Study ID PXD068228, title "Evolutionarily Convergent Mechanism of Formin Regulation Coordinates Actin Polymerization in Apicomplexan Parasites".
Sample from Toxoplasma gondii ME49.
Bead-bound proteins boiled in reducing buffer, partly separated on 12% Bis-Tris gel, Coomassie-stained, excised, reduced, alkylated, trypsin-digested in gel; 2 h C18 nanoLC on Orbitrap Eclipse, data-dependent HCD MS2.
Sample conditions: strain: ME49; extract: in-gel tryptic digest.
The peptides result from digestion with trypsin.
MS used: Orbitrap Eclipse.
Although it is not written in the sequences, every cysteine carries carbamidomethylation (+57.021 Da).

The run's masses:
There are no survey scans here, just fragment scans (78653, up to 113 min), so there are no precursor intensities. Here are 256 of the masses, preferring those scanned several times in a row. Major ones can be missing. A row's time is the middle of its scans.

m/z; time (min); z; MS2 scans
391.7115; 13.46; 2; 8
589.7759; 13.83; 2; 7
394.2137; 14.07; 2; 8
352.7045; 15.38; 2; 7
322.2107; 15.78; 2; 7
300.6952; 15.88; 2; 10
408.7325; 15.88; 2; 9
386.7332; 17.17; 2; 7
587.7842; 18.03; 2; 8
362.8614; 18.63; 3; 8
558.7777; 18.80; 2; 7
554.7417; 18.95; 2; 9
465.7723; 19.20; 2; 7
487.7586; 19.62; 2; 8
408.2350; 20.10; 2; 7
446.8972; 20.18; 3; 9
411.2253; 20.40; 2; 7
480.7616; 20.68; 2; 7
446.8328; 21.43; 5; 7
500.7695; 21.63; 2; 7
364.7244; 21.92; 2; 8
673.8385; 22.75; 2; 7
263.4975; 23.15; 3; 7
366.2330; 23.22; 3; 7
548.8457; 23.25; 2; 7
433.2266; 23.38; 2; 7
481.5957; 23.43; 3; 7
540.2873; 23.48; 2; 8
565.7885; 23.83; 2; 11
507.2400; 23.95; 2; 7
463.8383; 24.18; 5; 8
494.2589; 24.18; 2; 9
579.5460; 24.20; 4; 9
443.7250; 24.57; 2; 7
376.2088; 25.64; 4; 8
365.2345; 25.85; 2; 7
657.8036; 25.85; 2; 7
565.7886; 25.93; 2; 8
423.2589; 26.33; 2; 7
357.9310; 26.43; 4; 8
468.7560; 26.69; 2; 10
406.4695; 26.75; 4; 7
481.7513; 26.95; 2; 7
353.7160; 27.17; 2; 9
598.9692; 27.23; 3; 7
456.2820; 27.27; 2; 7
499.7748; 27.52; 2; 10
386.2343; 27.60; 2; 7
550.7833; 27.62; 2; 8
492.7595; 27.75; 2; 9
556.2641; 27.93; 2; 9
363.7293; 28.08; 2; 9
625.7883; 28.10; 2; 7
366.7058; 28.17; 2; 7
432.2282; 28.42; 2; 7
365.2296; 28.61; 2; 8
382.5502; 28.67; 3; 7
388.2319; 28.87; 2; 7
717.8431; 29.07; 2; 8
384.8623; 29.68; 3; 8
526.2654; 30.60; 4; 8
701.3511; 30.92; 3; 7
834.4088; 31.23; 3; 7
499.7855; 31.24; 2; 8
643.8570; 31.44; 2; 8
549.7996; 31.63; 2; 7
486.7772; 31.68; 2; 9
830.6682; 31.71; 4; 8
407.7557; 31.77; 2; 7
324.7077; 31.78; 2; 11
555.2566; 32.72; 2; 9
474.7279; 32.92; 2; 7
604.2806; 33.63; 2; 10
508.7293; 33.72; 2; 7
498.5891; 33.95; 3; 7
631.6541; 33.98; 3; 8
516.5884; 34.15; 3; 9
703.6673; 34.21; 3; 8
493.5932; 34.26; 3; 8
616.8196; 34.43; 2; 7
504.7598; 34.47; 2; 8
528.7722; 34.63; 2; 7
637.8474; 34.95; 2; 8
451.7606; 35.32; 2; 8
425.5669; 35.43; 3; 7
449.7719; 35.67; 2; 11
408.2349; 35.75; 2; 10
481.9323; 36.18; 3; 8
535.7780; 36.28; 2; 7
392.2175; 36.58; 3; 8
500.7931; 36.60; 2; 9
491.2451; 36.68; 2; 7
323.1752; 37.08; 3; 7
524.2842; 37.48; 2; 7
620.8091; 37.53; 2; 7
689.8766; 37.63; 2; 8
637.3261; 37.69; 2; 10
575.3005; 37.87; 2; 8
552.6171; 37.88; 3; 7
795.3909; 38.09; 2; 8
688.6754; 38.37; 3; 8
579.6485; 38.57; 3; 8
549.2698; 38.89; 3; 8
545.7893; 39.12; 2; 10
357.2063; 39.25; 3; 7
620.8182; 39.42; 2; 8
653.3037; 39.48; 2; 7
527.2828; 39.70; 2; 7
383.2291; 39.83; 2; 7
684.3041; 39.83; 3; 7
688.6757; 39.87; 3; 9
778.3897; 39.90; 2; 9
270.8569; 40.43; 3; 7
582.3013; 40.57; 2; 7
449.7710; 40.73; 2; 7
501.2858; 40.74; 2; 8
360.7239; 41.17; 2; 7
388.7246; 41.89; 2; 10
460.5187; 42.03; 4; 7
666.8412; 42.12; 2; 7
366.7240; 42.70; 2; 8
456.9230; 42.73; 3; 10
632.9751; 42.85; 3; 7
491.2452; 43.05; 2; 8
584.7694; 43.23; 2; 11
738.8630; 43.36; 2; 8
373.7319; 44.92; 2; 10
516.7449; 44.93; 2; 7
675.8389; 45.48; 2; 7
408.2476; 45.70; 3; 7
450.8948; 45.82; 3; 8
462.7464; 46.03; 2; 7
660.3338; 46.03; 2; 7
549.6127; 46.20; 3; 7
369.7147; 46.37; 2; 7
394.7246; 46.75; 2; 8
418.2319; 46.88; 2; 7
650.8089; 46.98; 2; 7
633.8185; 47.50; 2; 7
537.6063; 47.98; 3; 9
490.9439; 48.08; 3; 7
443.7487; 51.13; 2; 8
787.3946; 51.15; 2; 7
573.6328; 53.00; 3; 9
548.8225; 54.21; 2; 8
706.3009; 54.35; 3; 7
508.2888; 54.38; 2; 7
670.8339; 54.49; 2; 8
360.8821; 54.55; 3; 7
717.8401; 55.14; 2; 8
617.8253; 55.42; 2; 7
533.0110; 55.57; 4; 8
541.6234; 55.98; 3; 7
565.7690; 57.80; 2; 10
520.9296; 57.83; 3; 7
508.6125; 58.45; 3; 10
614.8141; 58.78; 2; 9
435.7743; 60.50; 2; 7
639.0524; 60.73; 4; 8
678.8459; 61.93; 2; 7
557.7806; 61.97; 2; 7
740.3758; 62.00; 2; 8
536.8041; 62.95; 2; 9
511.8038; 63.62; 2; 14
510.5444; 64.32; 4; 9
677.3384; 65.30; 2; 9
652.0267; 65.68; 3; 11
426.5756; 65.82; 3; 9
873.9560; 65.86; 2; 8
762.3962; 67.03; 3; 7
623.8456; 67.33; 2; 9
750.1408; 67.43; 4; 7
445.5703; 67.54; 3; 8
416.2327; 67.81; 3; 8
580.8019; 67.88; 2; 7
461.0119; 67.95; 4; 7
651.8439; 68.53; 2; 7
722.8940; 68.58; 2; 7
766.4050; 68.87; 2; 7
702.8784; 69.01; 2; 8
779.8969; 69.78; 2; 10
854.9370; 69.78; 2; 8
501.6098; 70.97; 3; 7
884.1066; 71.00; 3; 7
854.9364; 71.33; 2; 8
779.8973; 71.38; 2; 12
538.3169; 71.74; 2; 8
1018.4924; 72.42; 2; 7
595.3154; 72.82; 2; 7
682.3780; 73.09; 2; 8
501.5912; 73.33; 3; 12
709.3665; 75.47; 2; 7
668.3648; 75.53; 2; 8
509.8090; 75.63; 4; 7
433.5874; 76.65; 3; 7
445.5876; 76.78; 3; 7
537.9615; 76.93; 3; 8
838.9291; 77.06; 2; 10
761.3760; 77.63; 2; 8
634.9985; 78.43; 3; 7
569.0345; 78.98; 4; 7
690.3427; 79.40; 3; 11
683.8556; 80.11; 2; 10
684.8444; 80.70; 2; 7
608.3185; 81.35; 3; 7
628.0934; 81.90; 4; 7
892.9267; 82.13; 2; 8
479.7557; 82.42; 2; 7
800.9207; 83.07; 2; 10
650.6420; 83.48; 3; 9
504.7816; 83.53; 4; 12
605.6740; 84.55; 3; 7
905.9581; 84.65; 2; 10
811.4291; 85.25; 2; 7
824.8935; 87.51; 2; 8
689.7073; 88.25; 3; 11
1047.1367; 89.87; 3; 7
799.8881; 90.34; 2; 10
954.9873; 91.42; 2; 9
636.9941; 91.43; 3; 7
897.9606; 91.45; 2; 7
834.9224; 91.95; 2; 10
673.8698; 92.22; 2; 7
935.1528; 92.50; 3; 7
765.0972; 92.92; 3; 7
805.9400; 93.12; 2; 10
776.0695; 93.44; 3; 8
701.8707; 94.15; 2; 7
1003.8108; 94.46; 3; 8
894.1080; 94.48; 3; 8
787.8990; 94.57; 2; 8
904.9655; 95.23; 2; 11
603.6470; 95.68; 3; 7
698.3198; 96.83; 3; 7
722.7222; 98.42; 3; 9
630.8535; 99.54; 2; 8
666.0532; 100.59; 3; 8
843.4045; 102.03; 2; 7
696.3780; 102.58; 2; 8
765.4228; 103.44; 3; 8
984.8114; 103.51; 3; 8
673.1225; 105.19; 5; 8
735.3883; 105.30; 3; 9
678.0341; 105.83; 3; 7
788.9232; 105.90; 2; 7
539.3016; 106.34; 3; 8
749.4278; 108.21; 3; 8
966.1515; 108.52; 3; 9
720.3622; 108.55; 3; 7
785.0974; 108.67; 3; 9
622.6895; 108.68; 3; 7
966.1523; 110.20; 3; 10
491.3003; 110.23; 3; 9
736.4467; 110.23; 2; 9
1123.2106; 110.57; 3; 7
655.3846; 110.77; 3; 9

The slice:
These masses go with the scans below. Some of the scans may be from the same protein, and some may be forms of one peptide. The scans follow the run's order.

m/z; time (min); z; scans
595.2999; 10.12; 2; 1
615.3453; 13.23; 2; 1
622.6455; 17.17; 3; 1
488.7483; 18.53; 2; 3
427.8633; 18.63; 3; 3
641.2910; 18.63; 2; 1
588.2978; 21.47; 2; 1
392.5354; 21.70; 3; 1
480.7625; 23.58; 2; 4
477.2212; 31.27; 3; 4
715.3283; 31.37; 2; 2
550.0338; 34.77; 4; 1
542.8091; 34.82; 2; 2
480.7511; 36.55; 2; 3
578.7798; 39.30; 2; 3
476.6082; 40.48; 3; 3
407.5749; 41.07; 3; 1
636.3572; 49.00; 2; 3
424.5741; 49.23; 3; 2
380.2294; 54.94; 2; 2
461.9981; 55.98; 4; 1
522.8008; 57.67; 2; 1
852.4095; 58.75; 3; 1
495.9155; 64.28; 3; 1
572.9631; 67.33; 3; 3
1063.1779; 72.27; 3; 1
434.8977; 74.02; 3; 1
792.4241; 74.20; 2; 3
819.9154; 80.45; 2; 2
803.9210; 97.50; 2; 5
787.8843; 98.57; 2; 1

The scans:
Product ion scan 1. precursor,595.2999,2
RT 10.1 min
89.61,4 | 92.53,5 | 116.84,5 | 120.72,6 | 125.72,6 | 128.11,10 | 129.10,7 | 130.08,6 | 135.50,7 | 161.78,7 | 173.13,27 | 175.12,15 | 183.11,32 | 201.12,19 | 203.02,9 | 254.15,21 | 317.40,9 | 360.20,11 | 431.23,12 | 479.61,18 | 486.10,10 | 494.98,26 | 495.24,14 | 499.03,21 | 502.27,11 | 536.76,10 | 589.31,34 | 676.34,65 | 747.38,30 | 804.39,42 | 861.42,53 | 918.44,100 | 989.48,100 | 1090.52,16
ID: VTAGGGASSAAGQR (0.99)
Source protein: Protein transport protein Sec61 subunit beta (TGME49_211040, A0A125YP59)
Annotated peaks: {"173.13": "a2", "175.12": "y1", "183.11": "b2-H2O", "201.12": "b2", "254.15": "b3-H2O", "360.20": "y3", "431.23": "y4", "495.24": "y12 2+", "502.27": "y5", "536.76": "y13-H2O 2+", "589.31": "y6", "676.34": "y7", "747.38": "y8", "804.39": "y9", "861.42": "y10", "918.44": "y11", "989.48": "y12", "1090.52": "y13"}

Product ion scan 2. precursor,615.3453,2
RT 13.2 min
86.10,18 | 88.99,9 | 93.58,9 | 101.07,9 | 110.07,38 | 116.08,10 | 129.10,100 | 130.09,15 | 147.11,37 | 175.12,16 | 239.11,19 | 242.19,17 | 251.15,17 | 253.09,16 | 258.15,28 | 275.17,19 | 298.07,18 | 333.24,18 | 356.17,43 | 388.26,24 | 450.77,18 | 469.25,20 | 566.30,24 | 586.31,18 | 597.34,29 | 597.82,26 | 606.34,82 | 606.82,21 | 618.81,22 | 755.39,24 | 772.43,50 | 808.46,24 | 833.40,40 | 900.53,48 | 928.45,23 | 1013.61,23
ID: ESLKQQQLQK (0.99)
Source protein: Eukaryotic translation initiation factor 3 subunit H (TGME49_251500, A0A125YRK5)
Annotated peaks: {"86.10": "immonium L/I", "101.07": "immonium Q", "129.10": "y1-H2O", "130.09": "y1-NH3", "147.11": "y1", "242.19": "int. LK", "258.15": "y2-NH3", "275.17": "y2", "388.26": "y3", "450.77": "y7 2+", "469.25": "b8-H2O 2+", "586.31": "b5", "606.34": "parent-H2O 2+", "755.39": "y6-NH3", "772.43": "y6", "900.53": "y7", "1013.61": "y8"}

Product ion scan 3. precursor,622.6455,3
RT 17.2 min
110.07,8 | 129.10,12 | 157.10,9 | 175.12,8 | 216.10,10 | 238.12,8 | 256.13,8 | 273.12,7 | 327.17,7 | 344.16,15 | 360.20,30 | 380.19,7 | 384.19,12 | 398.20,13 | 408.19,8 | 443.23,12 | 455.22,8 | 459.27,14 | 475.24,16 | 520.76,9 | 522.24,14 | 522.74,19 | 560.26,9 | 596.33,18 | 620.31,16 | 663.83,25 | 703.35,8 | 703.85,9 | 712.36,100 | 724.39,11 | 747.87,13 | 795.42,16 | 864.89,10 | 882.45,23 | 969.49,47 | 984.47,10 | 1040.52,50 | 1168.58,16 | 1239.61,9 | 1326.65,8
ID: VGTNAPSAQASSAQHVGGAR (0.99)
Source protein: Protein transport protein Sec61 subunit beta (TGME49_211040, A0A125YP59)
Annotated peaks: {"110.07": "immonium H", "129.10": "a2", "157.10": "b2", "175.12": "y1", "216.10": "int. TN", "238.12": "int. APS-H2O", "256.13": "int. APS", "273.12": "int. GTN", "327.17": "int. APSA", "344.16": "int. GTNA", "360.20": "y4", "384.19": "int. TNAP", "443.23": "b5", "455.22": "int. PSAQA", "459.27": "y5", "520.76": "y11 2+", "596.33": "y6", "620.31": "y13 2+", "663.83": "y14 2+", "703.35": "y15-H2O 2+", "703.85": "y15-NH3 2+", "712.36": "y15 2+", "724.39": "y7", "747.87": "y16 2+", "795.42": "y8", "882.45": "y9", "969.49": "y10", "984.47": "b11", "1040.52": "y11", "1168.58": "y12", "1239.61": "y13", "1326.65": "y14"}

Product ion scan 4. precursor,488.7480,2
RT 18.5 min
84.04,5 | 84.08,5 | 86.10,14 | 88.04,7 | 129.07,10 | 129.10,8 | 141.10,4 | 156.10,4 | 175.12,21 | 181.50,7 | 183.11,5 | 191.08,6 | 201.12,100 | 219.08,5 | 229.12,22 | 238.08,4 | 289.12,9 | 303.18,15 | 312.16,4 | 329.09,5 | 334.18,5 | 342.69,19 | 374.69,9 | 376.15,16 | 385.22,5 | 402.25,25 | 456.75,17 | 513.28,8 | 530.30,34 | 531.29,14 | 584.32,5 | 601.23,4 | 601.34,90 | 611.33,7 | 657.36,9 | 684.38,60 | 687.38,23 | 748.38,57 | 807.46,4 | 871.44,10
ID: DIM[+15.9949]AQVQR (0.99)
Source protein: Eukaryotic translation initiation factor 3 subunit H (TGME49_251500, A0A125YRK5)
Annotated peaks: {"84.04": "immonium Q-NH3", "86.10": "immonium L/I", "88.04": "a1", "175.12": "y1", "191.08": "int. M[+15.9949]A-CO", "201.12": "a2", "219.08": "int. M[+15.9949]A", "229.12": "b2", "303.18": "y2", "312.16": "b3-CH4SO", "342.69": "y6-CH4SO 2+", "374.69": "y6 2+", "376.15": "b3", "385.22": "y3-NH3", "402.25": "y3", "456.75": "parent-CH4SO 2+", "513.28": "y4-NH3", "530.30": "y4", "584.32": "y5-NH3", "601.34": "y5", "684.38": "y6-CH4SO", "748.38": "y6"}

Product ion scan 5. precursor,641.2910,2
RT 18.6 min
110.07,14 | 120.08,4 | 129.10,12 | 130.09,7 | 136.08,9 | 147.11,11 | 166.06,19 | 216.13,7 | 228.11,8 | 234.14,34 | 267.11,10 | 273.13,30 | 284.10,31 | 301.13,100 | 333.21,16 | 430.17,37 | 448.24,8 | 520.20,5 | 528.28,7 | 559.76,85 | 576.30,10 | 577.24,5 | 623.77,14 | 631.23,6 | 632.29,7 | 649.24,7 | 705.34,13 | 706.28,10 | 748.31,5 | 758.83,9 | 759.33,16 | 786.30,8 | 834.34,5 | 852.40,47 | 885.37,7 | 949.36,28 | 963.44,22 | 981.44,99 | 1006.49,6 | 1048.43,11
ID: YHEFEQDVSK (0.99)
Source protein: Eukaryotic translation initiation factor 3 subunit H (TGME49_251500, A0A125YRK5)
Annotated peaks: {"110.07": "immonium H", "120.08": "immonium F", "129.10": "y1-H2O", "130.09": "y1-NH3", "136.08": "immonium Y", "147.11": "y1", "216.13": "y2-H2O", "234.14": "y2", "267.11": "int. HE", "273.13": "a2", "301.13": "b2", "333.21": "y3", "430.17": "b3", "448.24": "y4", "520.20": "int. FEQD", "559.76": "y9 2+", "576.30": "y5", "577.24": "b4", "632.29": "parent-H2O 2+", "705.34": "y6", "706.28": "b5", "834.34": "b6", "852.40": "y7", "949.36": "b7", "963.44": "y8-H2O", "981.44": "y8", "1048.43": "b8"}

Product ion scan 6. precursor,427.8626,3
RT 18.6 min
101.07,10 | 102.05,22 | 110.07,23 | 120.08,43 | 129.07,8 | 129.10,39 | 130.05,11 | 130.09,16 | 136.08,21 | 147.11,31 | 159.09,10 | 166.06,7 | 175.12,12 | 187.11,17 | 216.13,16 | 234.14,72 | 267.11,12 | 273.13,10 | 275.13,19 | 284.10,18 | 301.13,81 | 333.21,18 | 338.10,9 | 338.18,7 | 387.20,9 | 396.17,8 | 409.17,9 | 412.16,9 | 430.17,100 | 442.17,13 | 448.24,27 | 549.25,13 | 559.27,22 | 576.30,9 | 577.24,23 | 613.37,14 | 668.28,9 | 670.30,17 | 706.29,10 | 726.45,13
Same neutral mass as scan 5, at another charge and at about the same time. Recurring here: that scan's b3, b4, b5, y1, y2, y3, y4 and y5.
ID: YHEFEQDVSK (0.99)
Source protein: Eukaryotic translation initiation factor 3 subunit H (TGME49_251500, A0A125YRK5)
Annotated peaks: {"101.07": "immonium Q", "102.05": "immonium E", "110.07": "immonium H", "120.08": "immonium F", "129.10": "y1-H2O", "130.09": "y1-NH3", "136.08": "immonium Y", "147.11": "y1", "187.11": "int. VS", "216.13": "y2-H2O", "234.14": "y2", "267.11": "int. HE", "273.13": "a2", "301.13": "b2", "333.21": "y3", "412.16": "b3-H2O", "430.17": "b3", "448.24": "y4", "549.25": "a4", "559.27": "y5-NH3", "576.30": "y5", "577.24": "b4", "706.29": "b5"}

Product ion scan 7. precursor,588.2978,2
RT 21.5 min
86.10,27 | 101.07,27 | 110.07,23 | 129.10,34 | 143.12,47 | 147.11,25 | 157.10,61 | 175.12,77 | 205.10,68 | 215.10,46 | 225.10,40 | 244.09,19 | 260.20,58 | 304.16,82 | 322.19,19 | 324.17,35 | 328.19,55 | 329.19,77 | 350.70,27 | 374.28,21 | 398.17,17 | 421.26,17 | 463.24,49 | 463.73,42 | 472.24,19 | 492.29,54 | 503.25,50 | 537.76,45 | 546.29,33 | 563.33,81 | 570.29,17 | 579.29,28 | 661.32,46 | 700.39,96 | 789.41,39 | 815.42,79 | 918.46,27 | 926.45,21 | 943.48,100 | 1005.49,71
ID: GISEKDLEER (0.99)
Source protein: Eukaryotic translation initiation factor 3 subunit H (TGME49_251500, A0A125YRK5)
Annotated peaks: {"86.10": "immonium L/I", "143.12": "a2", "175.12": "y1", "304.16": "y2", "503.25": "y8 2+", "546.29": "y4", "661.32": "y5", "789.41": "y6", "918.46": "y7", "1005.49": "y8"}

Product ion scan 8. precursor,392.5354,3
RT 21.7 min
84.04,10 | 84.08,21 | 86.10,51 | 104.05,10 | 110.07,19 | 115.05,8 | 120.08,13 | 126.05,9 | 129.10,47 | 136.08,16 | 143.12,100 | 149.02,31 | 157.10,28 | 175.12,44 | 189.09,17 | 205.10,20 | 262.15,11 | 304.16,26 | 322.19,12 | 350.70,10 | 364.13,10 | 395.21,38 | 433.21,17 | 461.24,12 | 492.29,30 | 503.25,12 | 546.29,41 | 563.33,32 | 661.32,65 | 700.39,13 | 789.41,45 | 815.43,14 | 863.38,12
Same neutral mass as scan 7, at another charge and at about the same time. Recurring here: scan 7's y1, y2, y4, y5, y6 and y8 2+.
ID: GISEKDLEER (0.99)
Source protein: Eukaryotic translation initiation factor 3 subunit H (TGME49_251500, A0A125YRK5)
Annotated peaks: {"84.04": "immonium E-H2O", "84.08": "immonium K-NH3", "86.10": "immonium L/I", "143.12": "a2", "175.12": "y1", "304.16": "y2", "395.21": "y6 2+", "433.21": "y3", "503.25": "y8 2+", "546.29": "y4", "661.32": "y5", "789.41": "y6"}

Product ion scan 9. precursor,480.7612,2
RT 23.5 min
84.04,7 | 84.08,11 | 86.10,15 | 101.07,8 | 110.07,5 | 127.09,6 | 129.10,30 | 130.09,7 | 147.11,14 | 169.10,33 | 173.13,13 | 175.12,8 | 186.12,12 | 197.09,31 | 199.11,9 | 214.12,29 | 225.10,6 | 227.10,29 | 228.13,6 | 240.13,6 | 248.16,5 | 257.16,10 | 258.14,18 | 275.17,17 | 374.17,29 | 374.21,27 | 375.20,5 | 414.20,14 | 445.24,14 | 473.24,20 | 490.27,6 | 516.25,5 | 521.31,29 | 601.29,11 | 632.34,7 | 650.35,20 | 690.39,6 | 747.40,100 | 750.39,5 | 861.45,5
ID: VNPEFVQK (0.99)
Source protein: Eukaryotic translation initiation factor 3 subunit H (TGME49_251500, A0A125YRK5)
Annotated peaks: {"84.04": "immonium E-H2O", "84.08": "immonium K-NH3", "101.07": "immonium Q", "129.10": "y1-H2O", "130.09": "y1-NH3", "147.11": "y1", "186.12": "a2", "197.09": "b2-NH3", "199.11": "int. PE-CO", "214.12": "b2", "227.10": "int. PE", "228.13": "int. VQ", "257.16": "y2-H2O", "258.14": "y2-NH3", "275.17": "y2", "374.17": "int. PEF", "374.21": "y6 2+", "375.20": "int. FVQ", "473.24": "int. PEFV", "521.31": "y4", "601.29": "int. PEFVQ", "632.34": "y5-H2O", "650.35": "y5", "747.40": "y6", "861.45": "y7"}

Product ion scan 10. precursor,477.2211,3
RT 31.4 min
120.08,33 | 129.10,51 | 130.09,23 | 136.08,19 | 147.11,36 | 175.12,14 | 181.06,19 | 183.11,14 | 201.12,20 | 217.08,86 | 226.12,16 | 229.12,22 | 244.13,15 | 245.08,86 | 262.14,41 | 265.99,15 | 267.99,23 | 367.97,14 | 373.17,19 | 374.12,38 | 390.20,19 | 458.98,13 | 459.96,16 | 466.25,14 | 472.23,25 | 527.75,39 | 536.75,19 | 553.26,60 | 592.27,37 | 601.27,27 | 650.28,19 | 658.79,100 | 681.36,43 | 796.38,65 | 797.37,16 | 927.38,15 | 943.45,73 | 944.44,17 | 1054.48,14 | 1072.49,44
ID: IDEEFDKYQDK (0.99)
Source protein: Eukaryotic translation initiation factor 3 subunit H (TGME49_251500, A0A125YRK5)
Annotated peaks: {"120.08": "immonium F", "129.10": "y1-H2O", "130.09": "y1-NH3", "136.08": "immonium Y", "147.11": "y1", "201.12": "a2", "217.08": "int. DE-CO", "229.12": "b2", "244.13": "y2-H2O", "245.08": "int. DE", "262.14": "y2", "373.17": "y3-NH3", "374.12": "int. DEE", "390.20": "y3", "472.23": "y7 2+", "527.75": "y8-H2O 2+", "536.75": "y8 2+", "553.26": "y4", "592.27": "y9-H2O 2+", "601.27": "y9 2+", "650.28": "y10-NH3 2+", "658.79": "y10 2+", "681.36": "y5", "796.38": "y6", "943.45": "y7", "1054.48": "y8-H2O", "1072.49": "y8"}

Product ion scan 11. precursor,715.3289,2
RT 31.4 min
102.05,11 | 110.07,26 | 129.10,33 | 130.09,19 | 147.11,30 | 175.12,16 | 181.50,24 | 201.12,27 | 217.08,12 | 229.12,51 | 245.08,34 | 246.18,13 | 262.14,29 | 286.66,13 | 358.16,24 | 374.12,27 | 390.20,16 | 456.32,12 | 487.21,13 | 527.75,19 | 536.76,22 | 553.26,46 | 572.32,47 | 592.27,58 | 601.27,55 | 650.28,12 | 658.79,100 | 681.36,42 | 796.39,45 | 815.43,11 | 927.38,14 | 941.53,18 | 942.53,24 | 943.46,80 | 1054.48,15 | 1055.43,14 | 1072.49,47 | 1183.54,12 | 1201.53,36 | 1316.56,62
Same neutral mass as scan 10, in a different charge state and at about the same time. Shared peaks include that scan's y4, y5, y6, y7, y8, y8 2+, y9 2+ and y10 2+.
ID: IDEEFDKYQDK (0.99)
Source protein: Eukaryotic translation initiation factor 3 subunit H (TGME49_251500, A0A125YRK5)
Annotated peaks: {"102.05": "immonium E", "129.10": "y1-H2O", "130.09": "y1-NH3", "147.11": "y1", "201.12": "a2", "217.08": "int. DE-CO", "229.12": "b2", "245.08": "int. DE", "262.14": "y2", "358.16": "b3", "374.12": "int. DEE", "390.20": "y3", "487.21": "b4", "527.75": "y8-H2O 2+", "536.76": "y8 2+", "553.26": "y4", "592.27": "y9-H2O 2+", "601.27": "y9 2+", "650.28": "y10-NH3 2+", "658.79": "y10 2+", "681.36": "y5", "796.39": "y6", "943.46": "y7", "1054.48": "y8-H2O", "1072.49": "y8", "1183.54": "y9-H2O", "1201.53": "y9", "1316.56": "y10"}

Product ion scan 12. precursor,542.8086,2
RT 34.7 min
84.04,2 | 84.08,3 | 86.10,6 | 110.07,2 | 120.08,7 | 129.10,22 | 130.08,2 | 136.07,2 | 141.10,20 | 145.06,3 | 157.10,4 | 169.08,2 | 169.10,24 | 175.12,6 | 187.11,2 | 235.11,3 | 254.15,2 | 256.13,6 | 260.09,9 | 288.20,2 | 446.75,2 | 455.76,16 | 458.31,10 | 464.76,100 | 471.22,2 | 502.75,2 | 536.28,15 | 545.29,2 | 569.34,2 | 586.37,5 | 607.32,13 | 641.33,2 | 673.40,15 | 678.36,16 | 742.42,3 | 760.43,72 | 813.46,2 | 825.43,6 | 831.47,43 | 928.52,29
ID: GVPASSQGILR (0.99)
Source protein: Protein transport protein Sec61 subunit beta (TGME49_211040, A0A125YP59)
Annotated peaks: {"84.04": "immonium Q-NH3", "86.10": "immonium L/I", "129.10": "a2", "141.10": "int. PA-CO", "157.10": "b2", "169.10": "int. PA", "175.12": "y1", "254.15": "b3", "256.13": "int. PAS", "288.20": "y2", "455.76": "y9-H2O 2+", "458.31": "y4", "464.76": "y9 2+", "471.22": "int. PASSQ", "569.34": "y5-NH3", "586.37": "y5", "673.40": "y6", "742.42": "y7-H2O", "760.43": "y7", "813.46": "y8-H2O", "831.47": "y8", "928.52": "y9"}
Probably co-isolated: SGDFAAPTYR [z=2] - b2 145.06, b3 260.09, y4 536.28, y5 607.32, y6 678.36, y7 825.43

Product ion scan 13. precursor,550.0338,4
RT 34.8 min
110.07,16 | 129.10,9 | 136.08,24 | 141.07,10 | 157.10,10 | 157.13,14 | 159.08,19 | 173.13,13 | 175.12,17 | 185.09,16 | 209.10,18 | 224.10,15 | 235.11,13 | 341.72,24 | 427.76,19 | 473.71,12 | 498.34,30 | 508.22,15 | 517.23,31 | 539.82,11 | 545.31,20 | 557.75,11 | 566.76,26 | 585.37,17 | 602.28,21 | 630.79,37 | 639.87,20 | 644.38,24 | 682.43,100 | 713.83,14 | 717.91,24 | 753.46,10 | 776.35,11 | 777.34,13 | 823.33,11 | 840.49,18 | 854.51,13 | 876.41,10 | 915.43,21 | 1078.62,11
ID: HASSPGASHGGSVAGPSAPSPLLR (0.99)
Source protein: AP2 domain transcription factor AP2XII-5 (AP2XII5, A0A125YTS8)
Annotated peaks: {"110.07": "immonium H", "141.07": "int. AS-H2O", "157.10": "int. SP-CO", "159.08": "int. AS", "175.12": "y1", "185.09": "int. SP", "209.10": "b2", "341.72": "y6 2+", "473.71": "b11 2+", "498.34": "y4", "508.22": "b12-H2O 2+", "517.23": "b12 2+", "557.75": "b13-H2O 2+", "566.76": "b13 2+", "585.37": "y5", "602.28": "b14 2+", "630.79": "b15 2+", "682.43": "y6", "713.83": "b17-H2O 2+", "753.46": "y7", "840.49": "y8"}

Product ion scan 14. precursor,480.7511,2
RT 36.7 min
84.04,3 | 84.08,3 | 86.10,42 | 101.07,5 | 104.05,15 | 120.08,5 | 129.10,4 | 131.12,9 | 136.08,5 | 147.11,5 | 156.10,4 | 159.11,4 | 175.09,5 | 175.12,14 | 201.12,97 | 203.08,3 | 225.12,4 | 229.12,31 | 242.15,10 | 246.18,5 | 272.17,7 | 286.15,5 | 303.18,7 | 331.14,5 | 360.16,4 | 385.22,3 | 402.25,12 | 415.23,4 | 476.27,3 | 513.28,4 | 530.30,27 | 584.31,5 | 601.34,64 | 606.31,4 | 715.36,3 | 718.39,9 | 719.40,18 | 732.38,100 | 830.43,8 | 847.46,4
Relative to scan 4, this peptide measures about 15.99 Da lighter. Recurring here: scan 4's b2, y1, y2, y3, y4 and y5. Moved by the same mass: scan 4's b3 to 360.16, y6 to 732.38.
ID: DIMAQVQR (0.99)
Source protein: Eukaryotic translation initiation factor 3 subunit H (TGME49_251500, A0A125YRK5)
Annotated peaks: {"84.04": "immonium Q-NH3", "86.10": "immonium L/I", "101.07": "immonium Q", "104.05": "immonium M", "175.09": "int. MA-CO", "175.12": "y1", "201.12": "a2", "203.08": "int. MA", "229.12": "b2", "286.15": "y2-NH3", "303.18": "y2", "331.14": "int. MAQ", "360.16": "b3", "385.22": "y3-NH3", "402.25": "y3", "513.28": "y4-NH3", "530.30": "y4", "584.31": "y5-NH3", "601.34": "y5", "715.36": "y6-NH3", "732.38": "y6"}

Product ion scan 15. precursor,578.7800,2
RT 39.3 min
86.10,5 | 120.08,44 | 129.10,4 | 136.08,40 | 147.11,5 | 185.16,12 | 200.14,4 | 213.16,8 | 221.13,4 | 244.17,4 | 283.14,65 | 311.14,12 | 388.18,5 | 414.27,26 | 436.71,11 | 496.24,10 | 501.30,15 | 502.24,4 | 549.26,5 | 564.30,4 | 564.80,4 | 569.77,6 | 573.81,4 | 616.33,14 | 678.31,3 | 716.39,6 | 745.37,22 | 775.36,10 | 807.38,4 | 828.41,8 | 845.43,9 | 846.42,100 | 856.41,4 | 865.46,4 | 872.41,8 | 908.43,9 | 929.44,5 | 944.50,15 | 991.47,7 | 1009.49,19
ID: FYTDDTPGLK (0.99)
Source protein: Protein transport protein Sec61 subunit beta (TGME49_211040, A0A125YP59)
Annotated peaks: {"86.10": "immonium L/I", "120.08": "immonium F", "129.10": "y1-H2O", "136.08": "immonium Y", "147.11": "y1", "283.14": "a2", "311.14": "b2", "414.27": "y4", "496.24": "y9-H2O 2+", "569.77": "parent-H2O 2+", "745.37": "y7", "828.41": "y8-H2O", "846.42": "y8", "991.47": "y9-H2O", "1009.49": "y9"}

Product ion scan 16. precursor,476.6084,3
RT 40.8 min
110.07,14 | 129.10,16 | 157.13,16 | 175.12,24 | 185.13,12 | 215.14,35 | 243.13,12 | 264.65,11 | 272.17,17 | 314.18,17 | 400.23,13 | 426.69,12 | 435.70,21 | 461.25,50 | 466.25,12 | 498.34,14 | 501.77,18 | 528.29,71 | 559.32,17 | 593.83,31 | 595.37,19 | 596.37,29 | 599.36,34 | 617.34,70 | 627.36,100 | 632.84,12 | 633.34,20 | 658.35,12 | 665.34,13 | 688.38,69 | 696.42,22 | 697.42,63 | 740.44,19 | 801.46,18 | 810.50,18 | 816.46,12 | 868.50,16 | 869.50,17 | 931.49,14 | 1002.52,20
ID: RTAAQVLAGVSAGAR (0.99)
Source protein: Eukaryotic translation initiation factor 3 subunit H (TGME49_251500, A0A125YRK5)
Annotated peaks: {"157.13": "int. LA-CO", "175.12": "y1", "185.13": "int. LA", "264.65": "b5 2+", "314.18": "b6 2+", "400.23": "b4", "461.25": "y5", "528.29": "b5", "599.36": "a6", "617.34": "y7", "627.36": "b6", "688.38": "y8", "740.44": "b7", "801.46": "y9", "868.50": "b9", "869.50": "b9 isotope"}

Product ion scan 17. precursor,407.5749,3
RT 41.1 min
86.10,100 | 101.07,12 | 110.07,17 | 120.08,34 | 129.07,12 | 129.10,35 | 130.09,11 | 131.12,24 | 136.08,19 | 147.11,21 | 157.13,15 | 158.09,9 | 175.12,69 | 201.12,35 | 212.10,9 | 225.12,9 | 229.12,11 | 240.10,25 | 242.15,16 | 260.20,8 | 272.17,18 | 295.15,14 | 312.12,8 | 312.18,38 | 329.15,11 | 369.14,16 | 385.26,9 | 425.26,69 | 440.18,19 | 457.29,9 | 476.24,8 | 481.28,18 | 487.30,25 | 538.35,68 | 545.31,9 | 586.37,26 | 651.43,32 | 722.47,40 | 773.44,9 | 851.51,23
ID: LQQEALLLHR (0.99)
Source protein: CRAL/TRIO domain-containing protein (TGME49_246330, A0A125YZC7)
Annotated peaks: {"86.10": "immonium L/I", "101.07": "immonium Q", "110.07": "immonium H", "158.09": "y1-NH3", "175.12": "y1", "225.12": "b2-NH3", "242.15": "b2", "295.15": "y2-NH3", "312.18": "y2", "329.15": "int. QEA", "425.26": "y3", "481.28": "y8-H2O 2+", "538.35": "y4", "545.31": "y9-H2O 2+", "651.43": "y5", "722.47": "y6", "851.51": "y7"}

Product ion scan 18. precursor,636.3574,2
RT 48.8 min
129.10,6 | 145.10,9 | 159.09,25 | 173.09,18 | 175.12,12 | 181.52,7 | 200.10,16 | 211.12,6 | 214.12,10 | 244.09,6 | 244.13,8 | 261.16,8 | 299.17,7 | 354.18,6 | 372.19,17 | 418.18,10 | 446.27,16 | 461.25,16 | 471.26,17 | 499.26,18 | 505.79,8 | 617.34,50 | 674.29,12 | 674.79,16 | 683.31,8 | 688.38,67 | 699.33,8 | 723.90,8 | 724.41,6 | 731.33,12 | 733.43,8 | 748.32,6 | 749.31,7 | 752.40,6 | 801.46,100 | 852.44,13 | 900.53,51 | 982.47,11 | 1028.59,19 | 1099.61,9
Relative to scan 16, the neutral mass is about 156.10 Da lighter. The peaks in common include that scan's y1, y5, y7, y8 and y9. Shifted by that mass: that scan's b4 to 244.13 (b3 here), b5 to 372.19 (b4 here), b6 to 471.26 (b5 here).
ID: TAAQVLAGVSAGAR (0.99)
Source protein: Eukaryotic translation initiation factor 3 subunit H (TGME49_251500, A0A125YRK5)
Annotated peaks: {"145.10": "a2", "173.09": "b2", "175.12": "y1", "200.10": "int. AQ", "244.13": "b3", "299.17": "int. AQV", "354.18": "b4-H2O", "372.19": "b4", "461.25": "y5", "471.26": "b5", "505.79": "y11-H2O 2+", "617.34": "y7", "688.38": "y8", "801.46": "y9", "900.53": "y10", "1028.59": "y11"}

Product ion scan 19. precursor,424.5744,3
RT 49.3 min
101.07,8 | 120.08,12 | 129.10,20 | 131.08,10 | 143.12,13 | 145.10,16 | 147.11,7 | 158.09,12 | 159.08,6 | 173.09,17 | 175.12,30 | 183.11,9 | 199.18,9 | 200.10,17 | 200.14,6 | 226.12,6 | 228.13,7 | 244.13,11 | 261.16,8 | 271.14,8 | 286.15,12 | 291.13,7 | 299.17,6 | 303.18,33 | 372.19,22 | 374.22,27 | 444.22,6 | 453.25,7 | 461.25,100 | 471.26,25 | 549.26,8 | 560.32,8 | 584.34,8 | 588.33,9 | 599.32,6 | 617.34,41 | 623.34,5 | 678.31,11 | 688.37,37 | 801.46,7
Same neutral mass as scan 18, in a different charge state and at about the same time. Recurring here: scan 18's b3, b4, b5, y1, y5, y7, y8 and y9.
ID: TAAQVLAGVSAGAR (0.99)
Source protein: Eukaryotic translation initiation factor 3 subunit H (TGME49_251500, A0A125YRK5)
Annotated peaks: {"101.07": "immonium Q", "131.08": "int. SA-CO", "145.10": "a2", "158.09": "y1-NH3", "159.08": "int. SA", "173.09": "b2", "175.12": "y1", "200.10": "int. AQ", "200.14": "int. QV-CO", "226.12": "b3-H2O", "228.13": "int. QV", "244.13": "b3", "271.14": "int. AAQ", "286.15": "y3-NH3", "299.17": "int. AQV", "303.18": "y3", "372.19": "b4", "374.22": "y4", "444.22": "y5-NH3", "453.25": "b5-H2O", "461.25": "y5", "471.26": "b5", "560.32": "y6", "584.34": "b6", "599.32": "y7-H2O", "617.34": "y7", "688.37": "y8", "801.46": "y9"}

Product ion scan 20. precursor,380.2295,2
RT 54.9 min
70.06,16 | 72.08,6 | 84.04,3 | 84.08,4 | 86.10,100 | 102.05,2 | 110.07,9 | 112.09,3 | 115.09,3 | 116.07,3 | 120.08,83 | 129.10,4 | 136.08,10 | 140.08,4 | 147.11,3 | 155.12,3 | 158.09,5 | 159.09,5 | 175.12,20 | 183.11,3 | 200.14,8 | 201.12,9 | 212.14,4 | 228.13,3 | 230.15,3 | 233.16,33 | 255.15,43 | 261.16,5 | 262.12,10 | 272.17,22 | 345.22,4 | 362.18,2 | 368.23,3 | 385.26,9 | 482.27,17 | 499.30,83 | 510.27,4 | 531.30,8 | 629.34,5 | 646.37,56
ID: LFAVGPR (0.85)
Source protein: AP2 domain transcription factor AP2XII-5 (AP2XII5, A0A125YTS8)
Annotated peaks: {"70.06": "immonium P", "72.08": "immonium V", "86.10": "immonium L/I", "112.09": "immonium R-NH3", "120.08": "immonium F", "158.09": "y1-NH3", "175.12": "y1", "228.13": "int. AVG", "233.16": "a2", "255.15": "y2-NH3", "261.16": "b2", "272.17": "y2", "482.27": "y5-NH3", "499.30": "y5", "629.34": "y6-NH3", "646.37": "y6"}

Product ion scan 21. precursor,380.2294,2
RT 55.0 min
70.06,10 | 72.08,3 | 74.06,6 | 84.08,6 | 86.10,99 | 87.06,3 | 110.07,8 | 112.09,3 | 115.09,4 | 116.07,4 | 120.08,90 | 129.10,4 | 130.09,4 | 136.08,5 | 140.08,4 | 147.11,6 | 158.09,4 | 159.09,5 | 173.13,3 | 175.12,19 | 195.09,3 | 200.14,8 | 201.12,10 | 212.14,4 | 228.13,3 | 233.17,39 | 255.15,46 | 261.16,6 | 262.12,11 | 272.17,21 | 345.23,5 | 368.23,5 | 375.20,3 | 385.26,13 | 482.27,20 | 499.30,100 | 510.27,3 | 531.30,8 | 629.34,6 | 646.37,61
Same precursor as scan 20 and at about the same time. Shared peaks include that scan's b2, y1, y2, y5 and y6.
ID: LFAVGPR (0.85)
Source protein: AP2 domain transcription factor AP2XII-5 (AP2XII5, A0A125YTS8)
Annotated peaks: {"70.06": "immonium P", "72.08": "immonium V", "86.10": "immonium L/I", "112.09": "immonium R-NH3", "120.08": "immonium F", "158.09": "y1-NH3", "175.12": "y1", "228.13": "int. AVG", "233.17": "a2", "255.15": "y2-NH3", "261.16": "b2", "272.17": "y2", "375.20": "int. FAVG", "482.27": "y5-NH3", "499.30": "y5", "629.34": "y6-NH3", "646.37": "y6"}

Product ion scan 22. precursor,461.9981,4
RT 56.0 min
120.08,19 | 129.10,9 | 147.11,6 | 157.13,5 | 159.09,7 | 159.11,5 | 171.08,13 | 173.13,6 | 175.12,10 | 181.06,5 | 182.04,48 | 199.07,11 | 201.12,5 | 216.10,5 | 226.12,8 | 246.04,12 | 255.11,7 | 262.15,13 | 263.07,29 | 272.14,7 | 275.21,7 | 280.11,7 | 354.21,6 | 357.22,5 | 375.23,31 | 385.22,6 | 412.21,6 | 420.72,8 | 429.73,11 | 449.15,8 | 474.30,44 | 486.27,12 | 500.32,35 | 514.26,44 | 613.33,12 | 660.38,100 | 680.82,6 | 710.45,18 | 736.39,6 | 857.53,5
ID: DRLEVTNCFPLPQKK (0.99)
Source protein: Eukaryotic translation initiation factor 3 subunit H (TGME49_251500, A0A125YRK5)
Annotated peaks: {"120.08": "immonium F", "129.10": "y1-H2O", "147.11": "y1", "255.11": "b2-NH3", "272.14": "b2", "275.21": "y2", "354.21": "int. PQK", "357.22": "a3", "385.22": "b3", "486.27": "a4", "500.32": "y4", "514.26": "b4", "613.33": "b5", "710.45": "y6", "857.53": "y7"}
Probably co-isolated: DM[+15.9949]WVLSR [z=2] - y1 175.12, y2 262.15, b2 263.07, y3 375.23, b3 449.15, y4 474.30, y5 660.38

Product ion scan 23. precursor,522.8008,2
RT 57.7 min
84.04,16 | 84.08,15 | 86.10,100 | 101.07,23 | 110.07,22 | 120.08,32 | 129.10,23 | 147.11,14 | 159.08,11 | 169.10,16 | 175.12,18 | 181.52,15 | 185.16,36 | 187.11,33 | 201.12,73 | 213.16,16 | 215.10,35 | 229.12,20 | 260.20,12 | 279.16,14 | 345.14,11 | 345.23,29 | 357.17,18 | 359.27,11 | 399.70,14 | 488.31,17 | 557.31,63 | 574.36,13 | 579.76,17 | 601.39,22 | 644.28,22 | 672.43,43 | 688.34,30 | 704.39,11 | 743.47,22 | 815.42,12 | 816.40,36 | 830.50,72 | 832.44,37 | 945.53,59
ID: VDSAALEVLK (0.99)
Source protein: glutamate-5-semialdehyde dehydrogenase (TGME49_270550, A0A125YZ41)
Annotated peaks: {"84.04": "immonium E-H2O", "84.08": "immonium K-NH3", "86.10": "immonium L/I", "129.10": "y1-H2O", "147.11": "y1", "187.11": "a2", "215.10": "b2", "260.20": "y2", "345.14": "int. DSAA", "359.27": "y3", "488.31": "y4", "601.39": "y5", "672.43": "y6", "743.47": "y7", "830.50": "y8", "945.53": "y9"}

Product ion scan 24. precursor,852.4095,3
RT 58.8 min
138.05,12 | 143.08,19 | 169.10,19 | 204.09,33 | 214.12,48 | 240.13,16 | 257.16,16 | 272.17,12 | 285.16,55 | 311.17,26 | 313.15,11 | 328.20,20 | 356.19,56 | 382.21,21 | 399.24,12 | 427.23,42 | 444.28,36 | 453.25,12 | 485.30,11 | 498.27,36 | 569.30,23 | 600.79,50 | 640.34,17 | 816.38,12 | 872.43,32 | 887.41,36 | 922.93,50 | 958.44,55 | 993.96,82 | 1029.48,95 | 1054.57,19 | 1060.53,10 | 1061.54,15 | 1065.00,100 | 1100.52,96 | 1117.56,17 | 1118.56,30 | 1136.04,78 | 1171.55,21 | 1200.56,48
ID: AAAAAAAAAAAAATASGDGVGDEEEGRPR (0.99)
Source protein: AP2 domain transcription factor AP2XII-5 (AP2XII5, A0A125YTS8)
Annotated peaks: {"143.08": "b2", "214.12": "b3", "257.16": "a4", "272.17": "y2", "285.16": "b4", "328.20": "a5", "356.19": "b5", "399.24": "a6", "427.23": "b6", "485.30": "y4", "498.27": "b7", "569.30": "b8", "600.79": "y11 2+", "640.34": "b9", "816.38": "y16 2+", "872.43": "y7", "887.41": "y18 2+", "922.93": "y19 2+", "958.44": "y20 2+", "993.96": "y21 2+", "1029.48": "y22 2+", "1065.00": "y23 2+", "1100.52": "y24 2+", "1136.04": "y25 2+", "1171.55": "y26 2+", "1200.56": "y11"}

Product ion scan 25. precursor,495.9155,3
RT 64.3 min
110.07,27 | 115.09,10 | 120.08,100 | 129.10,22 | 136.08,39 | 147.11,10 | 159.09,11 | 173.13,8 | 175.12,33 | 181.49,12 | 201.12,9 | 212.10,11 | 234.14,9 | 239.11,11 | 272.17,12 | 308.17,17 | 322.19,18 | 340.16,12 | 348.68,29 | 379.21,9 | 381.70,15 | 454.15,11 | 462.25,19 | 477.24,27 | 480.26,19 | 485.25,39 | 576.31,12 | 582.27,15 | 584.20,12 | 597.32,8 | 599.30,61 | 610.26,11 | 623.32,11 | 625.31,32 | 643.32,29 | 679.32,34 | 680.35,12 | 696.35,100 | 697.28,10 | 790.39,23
ID: AAVHTYFPNYFR (0.99)
Source protein: AP2 domain transcription factor AP2XII-5 (AP2XII5, A0A125YTS8)
Annotated peaks: {"110.07": "immonium H", "115.09": "a2", "120.08": "immonium F", "136.08": "immonium Y", "175.12": "y1", "212.10": "int. PN", "239.11": "int. HT", "322.19": "y2", "340.16": "y5-NH3 2+", "348.68": "y5 2+", "379.21": "b4", "462.25": "b5-H2O", "480.26": "b5", "485.25": "y3", "582.27": "y4-NH3", "599.30": "y4", "625.31": "b6-H2O", "643.32": "b6", "679.32": "y5-NH3", "696.35": "y5", "790.39": "b7"}

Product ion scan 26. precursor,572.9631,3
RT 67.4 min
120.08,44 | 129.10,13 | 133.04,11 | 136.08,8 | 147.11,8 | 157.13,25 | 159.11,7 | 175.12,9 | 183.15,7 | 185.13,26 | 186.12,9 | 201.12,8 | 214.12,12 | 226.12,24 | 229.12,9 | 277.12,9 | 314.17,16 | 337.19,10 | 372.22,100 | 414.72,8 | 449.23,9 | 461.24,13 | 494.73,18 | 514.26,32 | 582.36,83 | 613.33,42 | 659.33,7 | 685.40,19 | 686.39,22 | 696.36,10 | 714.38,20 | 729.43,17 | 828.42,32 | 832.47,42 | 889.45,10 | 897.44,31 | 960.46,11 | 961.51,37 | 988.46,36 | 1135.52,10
Relative to scan 22, this peptide measures about 128.10 Da lighter. Shared peaks include that scan's b4, b5 and y1. Shifted by that mass: scan 22's y4 to 372.22 (y3 here), y6 to 582.36 (y5 here), y7 to 729.43 (y6 here).
ID: DRLEVTNCFPLPQK (0.99)
Source protein: Eukaryotic translation initiation factor 3 subunit H (TGME49_251500, A0A125YRK5)
Annotated peaks: {"120.08": "immonium F", "129.10": "y1-H2O", "133.04": "immonium C(cam)", "147.11": "y1", "201.12": "int. VT", "226.12": "int. PQ", "229.12": "int. EV", "372.22": "y3", "414.72": "b7 2+", "494.73": "b8 2+", "514.26": "b4", "582.36": "y5", "613.33": "b5", "686.39": "a6", "696.36": "b6-H2O", "714.38": "b6", "729.43": "y6", "828.42": "b7", "960.46": "a8", "988.46": "b8", "1135.52": "b9"}
Probably co-isolated: ALEFIPNSVR [z=2] - y1 175.12, b2 185.13, b3 314.17, b4 461.24, y6 685.40, y7 832.47, y8 961.51

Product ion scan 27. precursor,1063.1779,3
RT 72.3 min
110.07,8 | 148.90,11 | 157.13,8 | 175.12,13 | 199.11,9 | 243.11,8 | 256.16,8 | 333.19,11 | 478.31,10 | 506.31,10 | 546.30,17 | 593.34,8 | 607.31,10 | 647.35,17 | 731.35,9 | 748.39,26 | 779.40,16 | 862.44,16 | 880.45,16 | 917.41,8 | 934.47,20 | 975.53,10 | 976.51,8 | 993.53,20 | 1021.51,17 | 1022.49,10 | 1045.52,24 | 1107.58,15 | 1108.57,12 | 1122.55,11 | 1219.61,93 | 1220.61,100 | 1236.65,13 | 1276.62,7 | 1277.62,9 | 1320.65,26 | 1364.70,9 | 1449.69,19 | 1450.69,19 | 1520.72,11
ID: AIAIHSADTLNQETDSAETPTSWTTGSNLR (0.99)
Source protein: AP2 domain transcription factor AP2XII-5 (AP2XII5, A0A125YTS8)
Annotated peaks: {"110.07": "immonium H", "157.13": "a2", "175.12": "y1", "199.11": "int. TP", "243.11": "int. NQ", "256.16": "b3", "478.31": "a5", "506.31": "b5", "546.30": "y5", "593.34": "b6", "647.35": "y6", "748.39": "y7", "779.40": "b8", "862.44": "b9-H2O", "880.45": "b9", "934.47": "y8", "975.53": "b10-H2O", "993.53": "b10", "1021.51": "y9", "1107.58": "b11", "1122.55": "y10", "1219.61": "y11", "1220.61": "y11 isotope", "1320.65": "y12", "1364.70": "b13", "1449.69": "y13", "1450.69": "y13 isotope", "1520.72": "y14"}

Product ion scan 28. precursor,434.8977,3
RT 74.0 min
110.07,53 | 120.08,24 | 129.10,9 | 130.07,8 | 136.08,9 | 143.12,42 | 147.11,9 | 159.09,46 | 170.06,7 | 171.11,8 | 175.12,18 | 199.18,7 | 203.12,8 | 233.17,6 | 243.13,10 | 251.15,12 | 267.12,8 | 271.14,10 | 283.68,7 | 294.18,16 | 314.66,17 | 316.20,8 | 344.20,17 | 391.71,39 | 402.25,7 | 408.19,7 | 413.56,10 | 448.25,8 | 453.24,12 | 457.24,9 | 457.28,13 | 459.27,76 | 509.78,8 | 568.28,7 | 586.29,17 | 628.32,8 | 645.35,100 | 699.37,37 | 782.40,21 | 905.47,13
ID: M[+15.9949]FLLHWGNLR (0.99)
Source protein: Eukaryotic translation initiation factor 3 subunit H (TGME49_251500, A0A125YRK5)
Annotated peaks: {"110.07": "immonium H", "120.08": "immonium F", "159.09": "immonium W", "175.12": "y1", "251.15": "int. LH", "267.12": "a2", "314.66": "y5-NH3 2+", "344.20": "b3-CH4SO", "391.71": "y6 2+", "402.25": "y3", "408.19": "b3", "413.56": "parent-CH4SO 3+", "448.25": "y7 2+", "457.28": "b4-CH4SO", "459.27": "y4", "628.32": "y5-NH3", "645.35": "y5", "782.40": "y6"}

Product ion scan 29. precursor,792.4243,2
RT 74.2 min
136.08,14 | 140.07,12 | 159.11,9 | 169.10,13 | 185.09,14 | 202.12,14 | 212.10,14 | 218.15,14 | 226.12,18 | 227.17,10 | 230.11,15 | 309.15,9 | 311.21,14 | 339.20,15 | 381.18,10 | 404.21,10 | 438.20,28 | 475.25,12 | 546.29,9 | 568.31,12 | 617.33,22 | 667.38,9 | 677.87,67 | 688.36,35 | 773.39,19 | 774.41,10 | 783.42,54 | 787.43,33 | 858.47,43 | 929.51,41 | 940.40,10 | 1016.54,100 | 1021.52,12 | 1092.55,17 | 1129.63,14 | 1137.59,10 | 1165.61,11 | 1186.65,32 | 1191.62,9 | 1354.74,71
ID: QTPAGLSAAVAAAAADAK (0.99)
Source protein: Eukaryotic translation initiation factor 3 subunit H (TGME49_251500, A0A125YRK5)
Annotated peaks: {"169.10": "int. PA", "202.12": "a2", "212.10": "b2-H2O", "218.15": "y2", "226.12": "int. PAG", "230.11": "b2", "309.15": "b3-H2O", "339.20": "int. PAGL", "381.18": "b4-NH3", "404.21": "y4", "438.20": "b5-NH3", "475.25": "y5", "546.29": "y6", "568.31": "b6", "617.33": "y7", "677.87": "y16 2+", "688.36": "y8", "783.42": "parent-H2O 2+", "787.43": "y9", "858.47": "y10", "929.51": "y11", "1016.54": "y12", "1021.52": "b12-NH3", "1129.63": "y13", "1186.65": "y14", "1354.74": "y16"}

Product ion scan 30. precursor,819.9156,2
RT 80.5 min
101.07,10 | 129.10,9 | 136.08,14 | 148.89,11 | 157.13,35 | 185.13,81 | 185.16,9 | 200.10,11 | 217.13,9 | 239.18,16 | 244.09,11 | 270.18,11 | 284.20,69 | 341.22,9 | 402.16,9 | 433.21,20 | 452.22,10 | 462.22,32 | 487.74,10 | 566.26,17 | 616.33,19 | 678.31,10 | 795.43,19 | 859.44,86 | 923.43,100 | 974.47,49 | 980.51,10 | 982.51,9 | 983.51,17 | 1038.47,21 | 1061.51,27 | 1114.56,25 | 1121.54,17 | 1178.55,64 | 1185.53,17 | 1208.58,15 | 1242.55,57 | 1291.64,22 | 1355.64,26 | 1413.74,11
ID: AIVLGFDPM[+15.9949]LNSM[+15.9949]AK (0.99)
Source protein: Eukaryotic translation initiation factor 3 subunit H (TGME49_251500, A0A125YRK5)
Annotated peaks: {"129.10": "y1-H2O", "157.13": "a2", "185.13": "b2", "270.18": "int. VLG", "284.20": "b3", "433.21": "int. LGFD", "452.22": "y4", "462.22": "y8 2+", "566.26": "y5", "678.31": "y12 2+", "795.43": "b8-H2O", "859.44": "y8-CH4SO", "923.43": "y8", "1038.47": "y9", "1178.55": "y11-CH4SO", "1185.53": "y10", "1242.55": "y11", "1291.64": "y12-CH4SO", "1355.64": "y12"}

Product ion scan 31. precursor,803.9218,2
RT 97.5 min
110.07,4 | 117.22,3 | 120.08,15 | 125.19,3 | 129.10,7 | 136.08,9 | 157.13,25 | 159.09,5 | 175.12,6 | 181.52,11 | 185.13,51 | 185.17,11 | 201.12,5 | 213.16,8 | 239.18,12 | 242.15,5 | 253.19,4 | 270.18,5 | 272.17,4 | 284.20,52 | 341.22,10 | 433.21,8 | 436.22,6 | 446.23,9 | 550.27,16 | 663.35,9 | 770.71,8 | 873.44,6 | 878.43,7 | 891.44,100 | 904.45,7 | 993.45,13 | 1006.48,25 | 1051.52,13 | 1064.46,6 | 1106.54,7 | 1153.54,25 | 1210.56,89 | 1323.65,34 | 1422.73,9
Relative to scan 30, this peptide measures about 31.99 Da lighter. Recurring here: that scan's b2 and b3. Shifted by that mass, divided by the ion's charge: that scan's y8 to 891.44, y8 2+ to 446.23, y9 to 1006.48, y10 to 1153.54, y11 to 1210.56.
ID: AIVLGFDPMLNSMAK (0.99)
Source protein: Eukaryotic translation initiation factor 3 subunit H (TGME49_251500, A0A125YRK5)
Annotated peaks: {"120.08": "immonium F", "129.10": "y1-H2O", "157.13": "a2", "185.13": "b2", "185.17": "int. IV-CO", "201.12": "y2-NH3", "213.16": "int. IV", "270.18": "int. VLG", "284.20": "b3", "433.21": "int. LGFD", "436.22": "y4", "446.23": "y8 2+", "550.27": "y5", "663.35": "y6", "873.44": "y8-H2O", "891.44": "y8", "1006.48": "y9", "1153.54": "y10", "1210.56": "y11", "1323.65": "y12", "1422.73": "y13"}

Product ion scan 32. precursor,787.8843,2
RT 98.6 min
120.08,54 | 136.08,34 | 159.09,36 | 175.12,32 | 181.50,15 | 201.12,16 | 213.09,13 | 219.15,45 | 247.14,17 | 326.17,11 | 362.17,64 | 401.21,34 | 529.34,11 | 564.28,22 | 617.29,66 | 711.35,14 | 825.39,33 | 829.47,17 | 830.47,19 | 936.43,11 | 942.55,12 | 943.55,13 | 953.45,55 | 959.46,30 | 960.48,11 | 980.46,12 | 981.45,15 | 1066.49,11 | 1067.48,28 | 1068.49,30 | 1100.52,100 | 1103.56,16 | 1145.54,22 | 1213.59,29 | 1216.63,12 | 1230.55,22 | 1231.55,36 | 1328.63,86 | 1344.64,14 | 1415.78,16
ID: FVDIFQNFYPER (0.99)
Source protein: CRAL/TRIO domain-containing protein (TGME49_246330, A0A125YZC7)
Annotated peaks: {"120.08": "immonium F", "136.08": "immonium Y", "175.12": "y1", "219.15": "a2", "247.14": "b2", "362.17": "b3", "401.21": "y3", "564.28": "y4", "711.35": "y5", "825.39": "y6", "936.43": "y7-NH3", "953.45": "y7", "1100.52": "y8", "1213.59": "y9", "1328.63": "y10"}

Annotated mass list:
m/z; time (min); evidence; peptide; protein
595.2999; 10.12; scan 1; VTAGGGASSAAGQR; Protein transport protein Sec61 subunit beta (A0A125YP59)
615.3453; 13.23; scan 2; ESLKQQQLQK; Eukaryotic translation initiation factor 3 subunit H (A0A125YRK5)
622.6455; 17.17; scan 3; VGTNAPSAQASSAQHVGGAR; Protein transport protein Sec61 subunit beta (A0A125YP59)
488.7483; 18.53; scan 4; DIM[+15.9949]AQVQR; Eukaryotic translation initiation factor 3 subunit H (A0A125YRK5)
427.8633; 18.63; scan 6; YHEFEQDVSK; Eukaryotic translation initiation factor 3 subunit H (A0A125YRK5)
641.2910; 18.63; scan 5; YHEFEQDVSK; Eukaryotic translation initiation factor 3 subunit H (A0A125YRK5)
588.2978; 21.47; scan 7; GISEKDLEER; Eukaryotic translation initiation factor 3 subunit H (A0A125YRK5)
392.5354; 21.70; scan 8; GISEKDLEER; Eukaryotic translation initiation factor 3 subunit H (A0A125YRK5)
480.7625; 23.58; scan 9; VNPEFVQK; Eukaryotic translation initiation factor 3 subunit H (A0A125YRK5)
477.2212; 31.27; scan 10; IDEEFDKYQDK; Eukaryotic translation initiation factor 3 subunit H (A0A125YRK5)
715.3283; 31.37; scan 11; IDEEFDKYQDK; Eukaryotic translation initiation factor 3 subunit H (A0A125YRK5)
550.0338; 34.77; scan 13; HASSPGASHGGSVAGPSAPSPLLR; AP2XII5
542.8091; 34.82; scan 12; GVPASSQGILR; Protein transport protein Sec61 subunit beta (A0A125YP59)
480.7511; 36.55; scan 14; DIMAQVQR; Eukaryotic translation initiation factor 3 subunit H (A0A125YRK5)
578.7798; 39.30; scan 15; FYTDDTPGLK; Protein transport protein Sec61 subunit beta (A0A125YP59)
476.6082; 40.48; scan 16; RTAAQVLAGVSAGAR; Eukaryotic translation initiation factor 3 subunit H (A0A125YRK5)
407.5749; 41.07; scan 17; LQQEALLLHR; CRAL/TRIO domain-containing protein (A0A125YZC7)
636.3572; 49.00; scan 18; TAAQVLAGVSAGAR; Eukaryotic translation initiation factor 3 subunit H (A0A125YRK5)
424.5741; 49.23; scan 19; TAAQVLAGVSAGAR; Eukaryotic translation initiation factor 3 subunit H (A0A125YRK5)
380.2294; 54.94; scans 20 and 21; LFAVGPR; AP2XII5
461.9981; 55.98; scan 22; DRLEVTNCFPLPQKK; Eukaryotic translation initiation factor 3 subunit H (A0A125YRK5)
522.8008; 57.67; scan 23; VDSAALEVLK; glutamate-5-semialdehyde dehydrogenase (A0A125YZ41)
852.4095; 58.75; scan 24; AAAAAAAAAAAAATASGDGVGDEEEGRPR; AP2XII5
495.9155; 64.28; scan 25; AAVHTYFPNYFR; AP2XII5
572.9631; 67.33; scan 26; DRLEVTNCFPLPQK; Eukaryotic translation initiation factor 3 subunit H (A0A125YRK5)
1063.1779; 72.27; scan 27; AIAIHSADTLNQETDSAETPTSWTTGSNLR; AP2XII5
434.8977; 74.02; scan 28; M[+15.9949]FLLHWGNLR; Eukaryotic translation initiation factor 3 subunit H (A0A125YRK5)
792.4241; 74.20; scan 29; QTPAGLSAAVAAAAADAK; Eukaryotic translation initiation factor 3 subunit H (A0A125YRK5)
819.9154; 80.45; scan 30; AIVLGFDPM[+15.9949]LNSM[+15.9949]AK; Eukaryotic translation initiation factor 3 subunit H (A0A125YRK5)
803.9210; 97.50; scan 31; AIVLGFDPMLNSMAK; Eukaryotic translation initiation factor 3 subunit H (A0A125YRK5)
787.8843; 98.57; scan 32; FVDIFQNFYPER; CRAL/TRIO domain-containing protein (A0A125YZC7)

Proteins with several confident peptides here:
- Scans 1, 3, 12 and 15: 4 peptides of Protein transport protein Sec61 subunit beta (TGME49_211040, A0A125YP59). These scans cover residues 2-21, 29-42 and 45-65 of its 99 residues.
- Scans 2, 4, 5, 6, 7, 8, 9, 10, 11, 14, 16, 18, 19, 22, 26, 28, 29, 30 and 31: 13 peptides of Eukaryotic translation initiation factor 3 subunit H (TGME49_251500, A0A125YRK5). These scans cover residues 229-243, 287-309, 312-332, 377-391, 399-416, 496-505, 571-580 and 583-600 of its 600 residues.
- Scans 13, 20, 21, 24, 25 and 27: 5 peptides of AP2 domain transcription factor AP2XII-5 (AP2XII5, A0A125YTS8). These scans cover residues 177-183, 353-381, 992-1021, 1063-1086 and 1443-1454 of its 1502 residues.
- Scans 17 and 32: 2 peptides of CRAL/TRIO domain-containing protein (TGME49_246330, A0A125YZC7). These scans cover residues 49-58 and 224-235 of its 433 residues.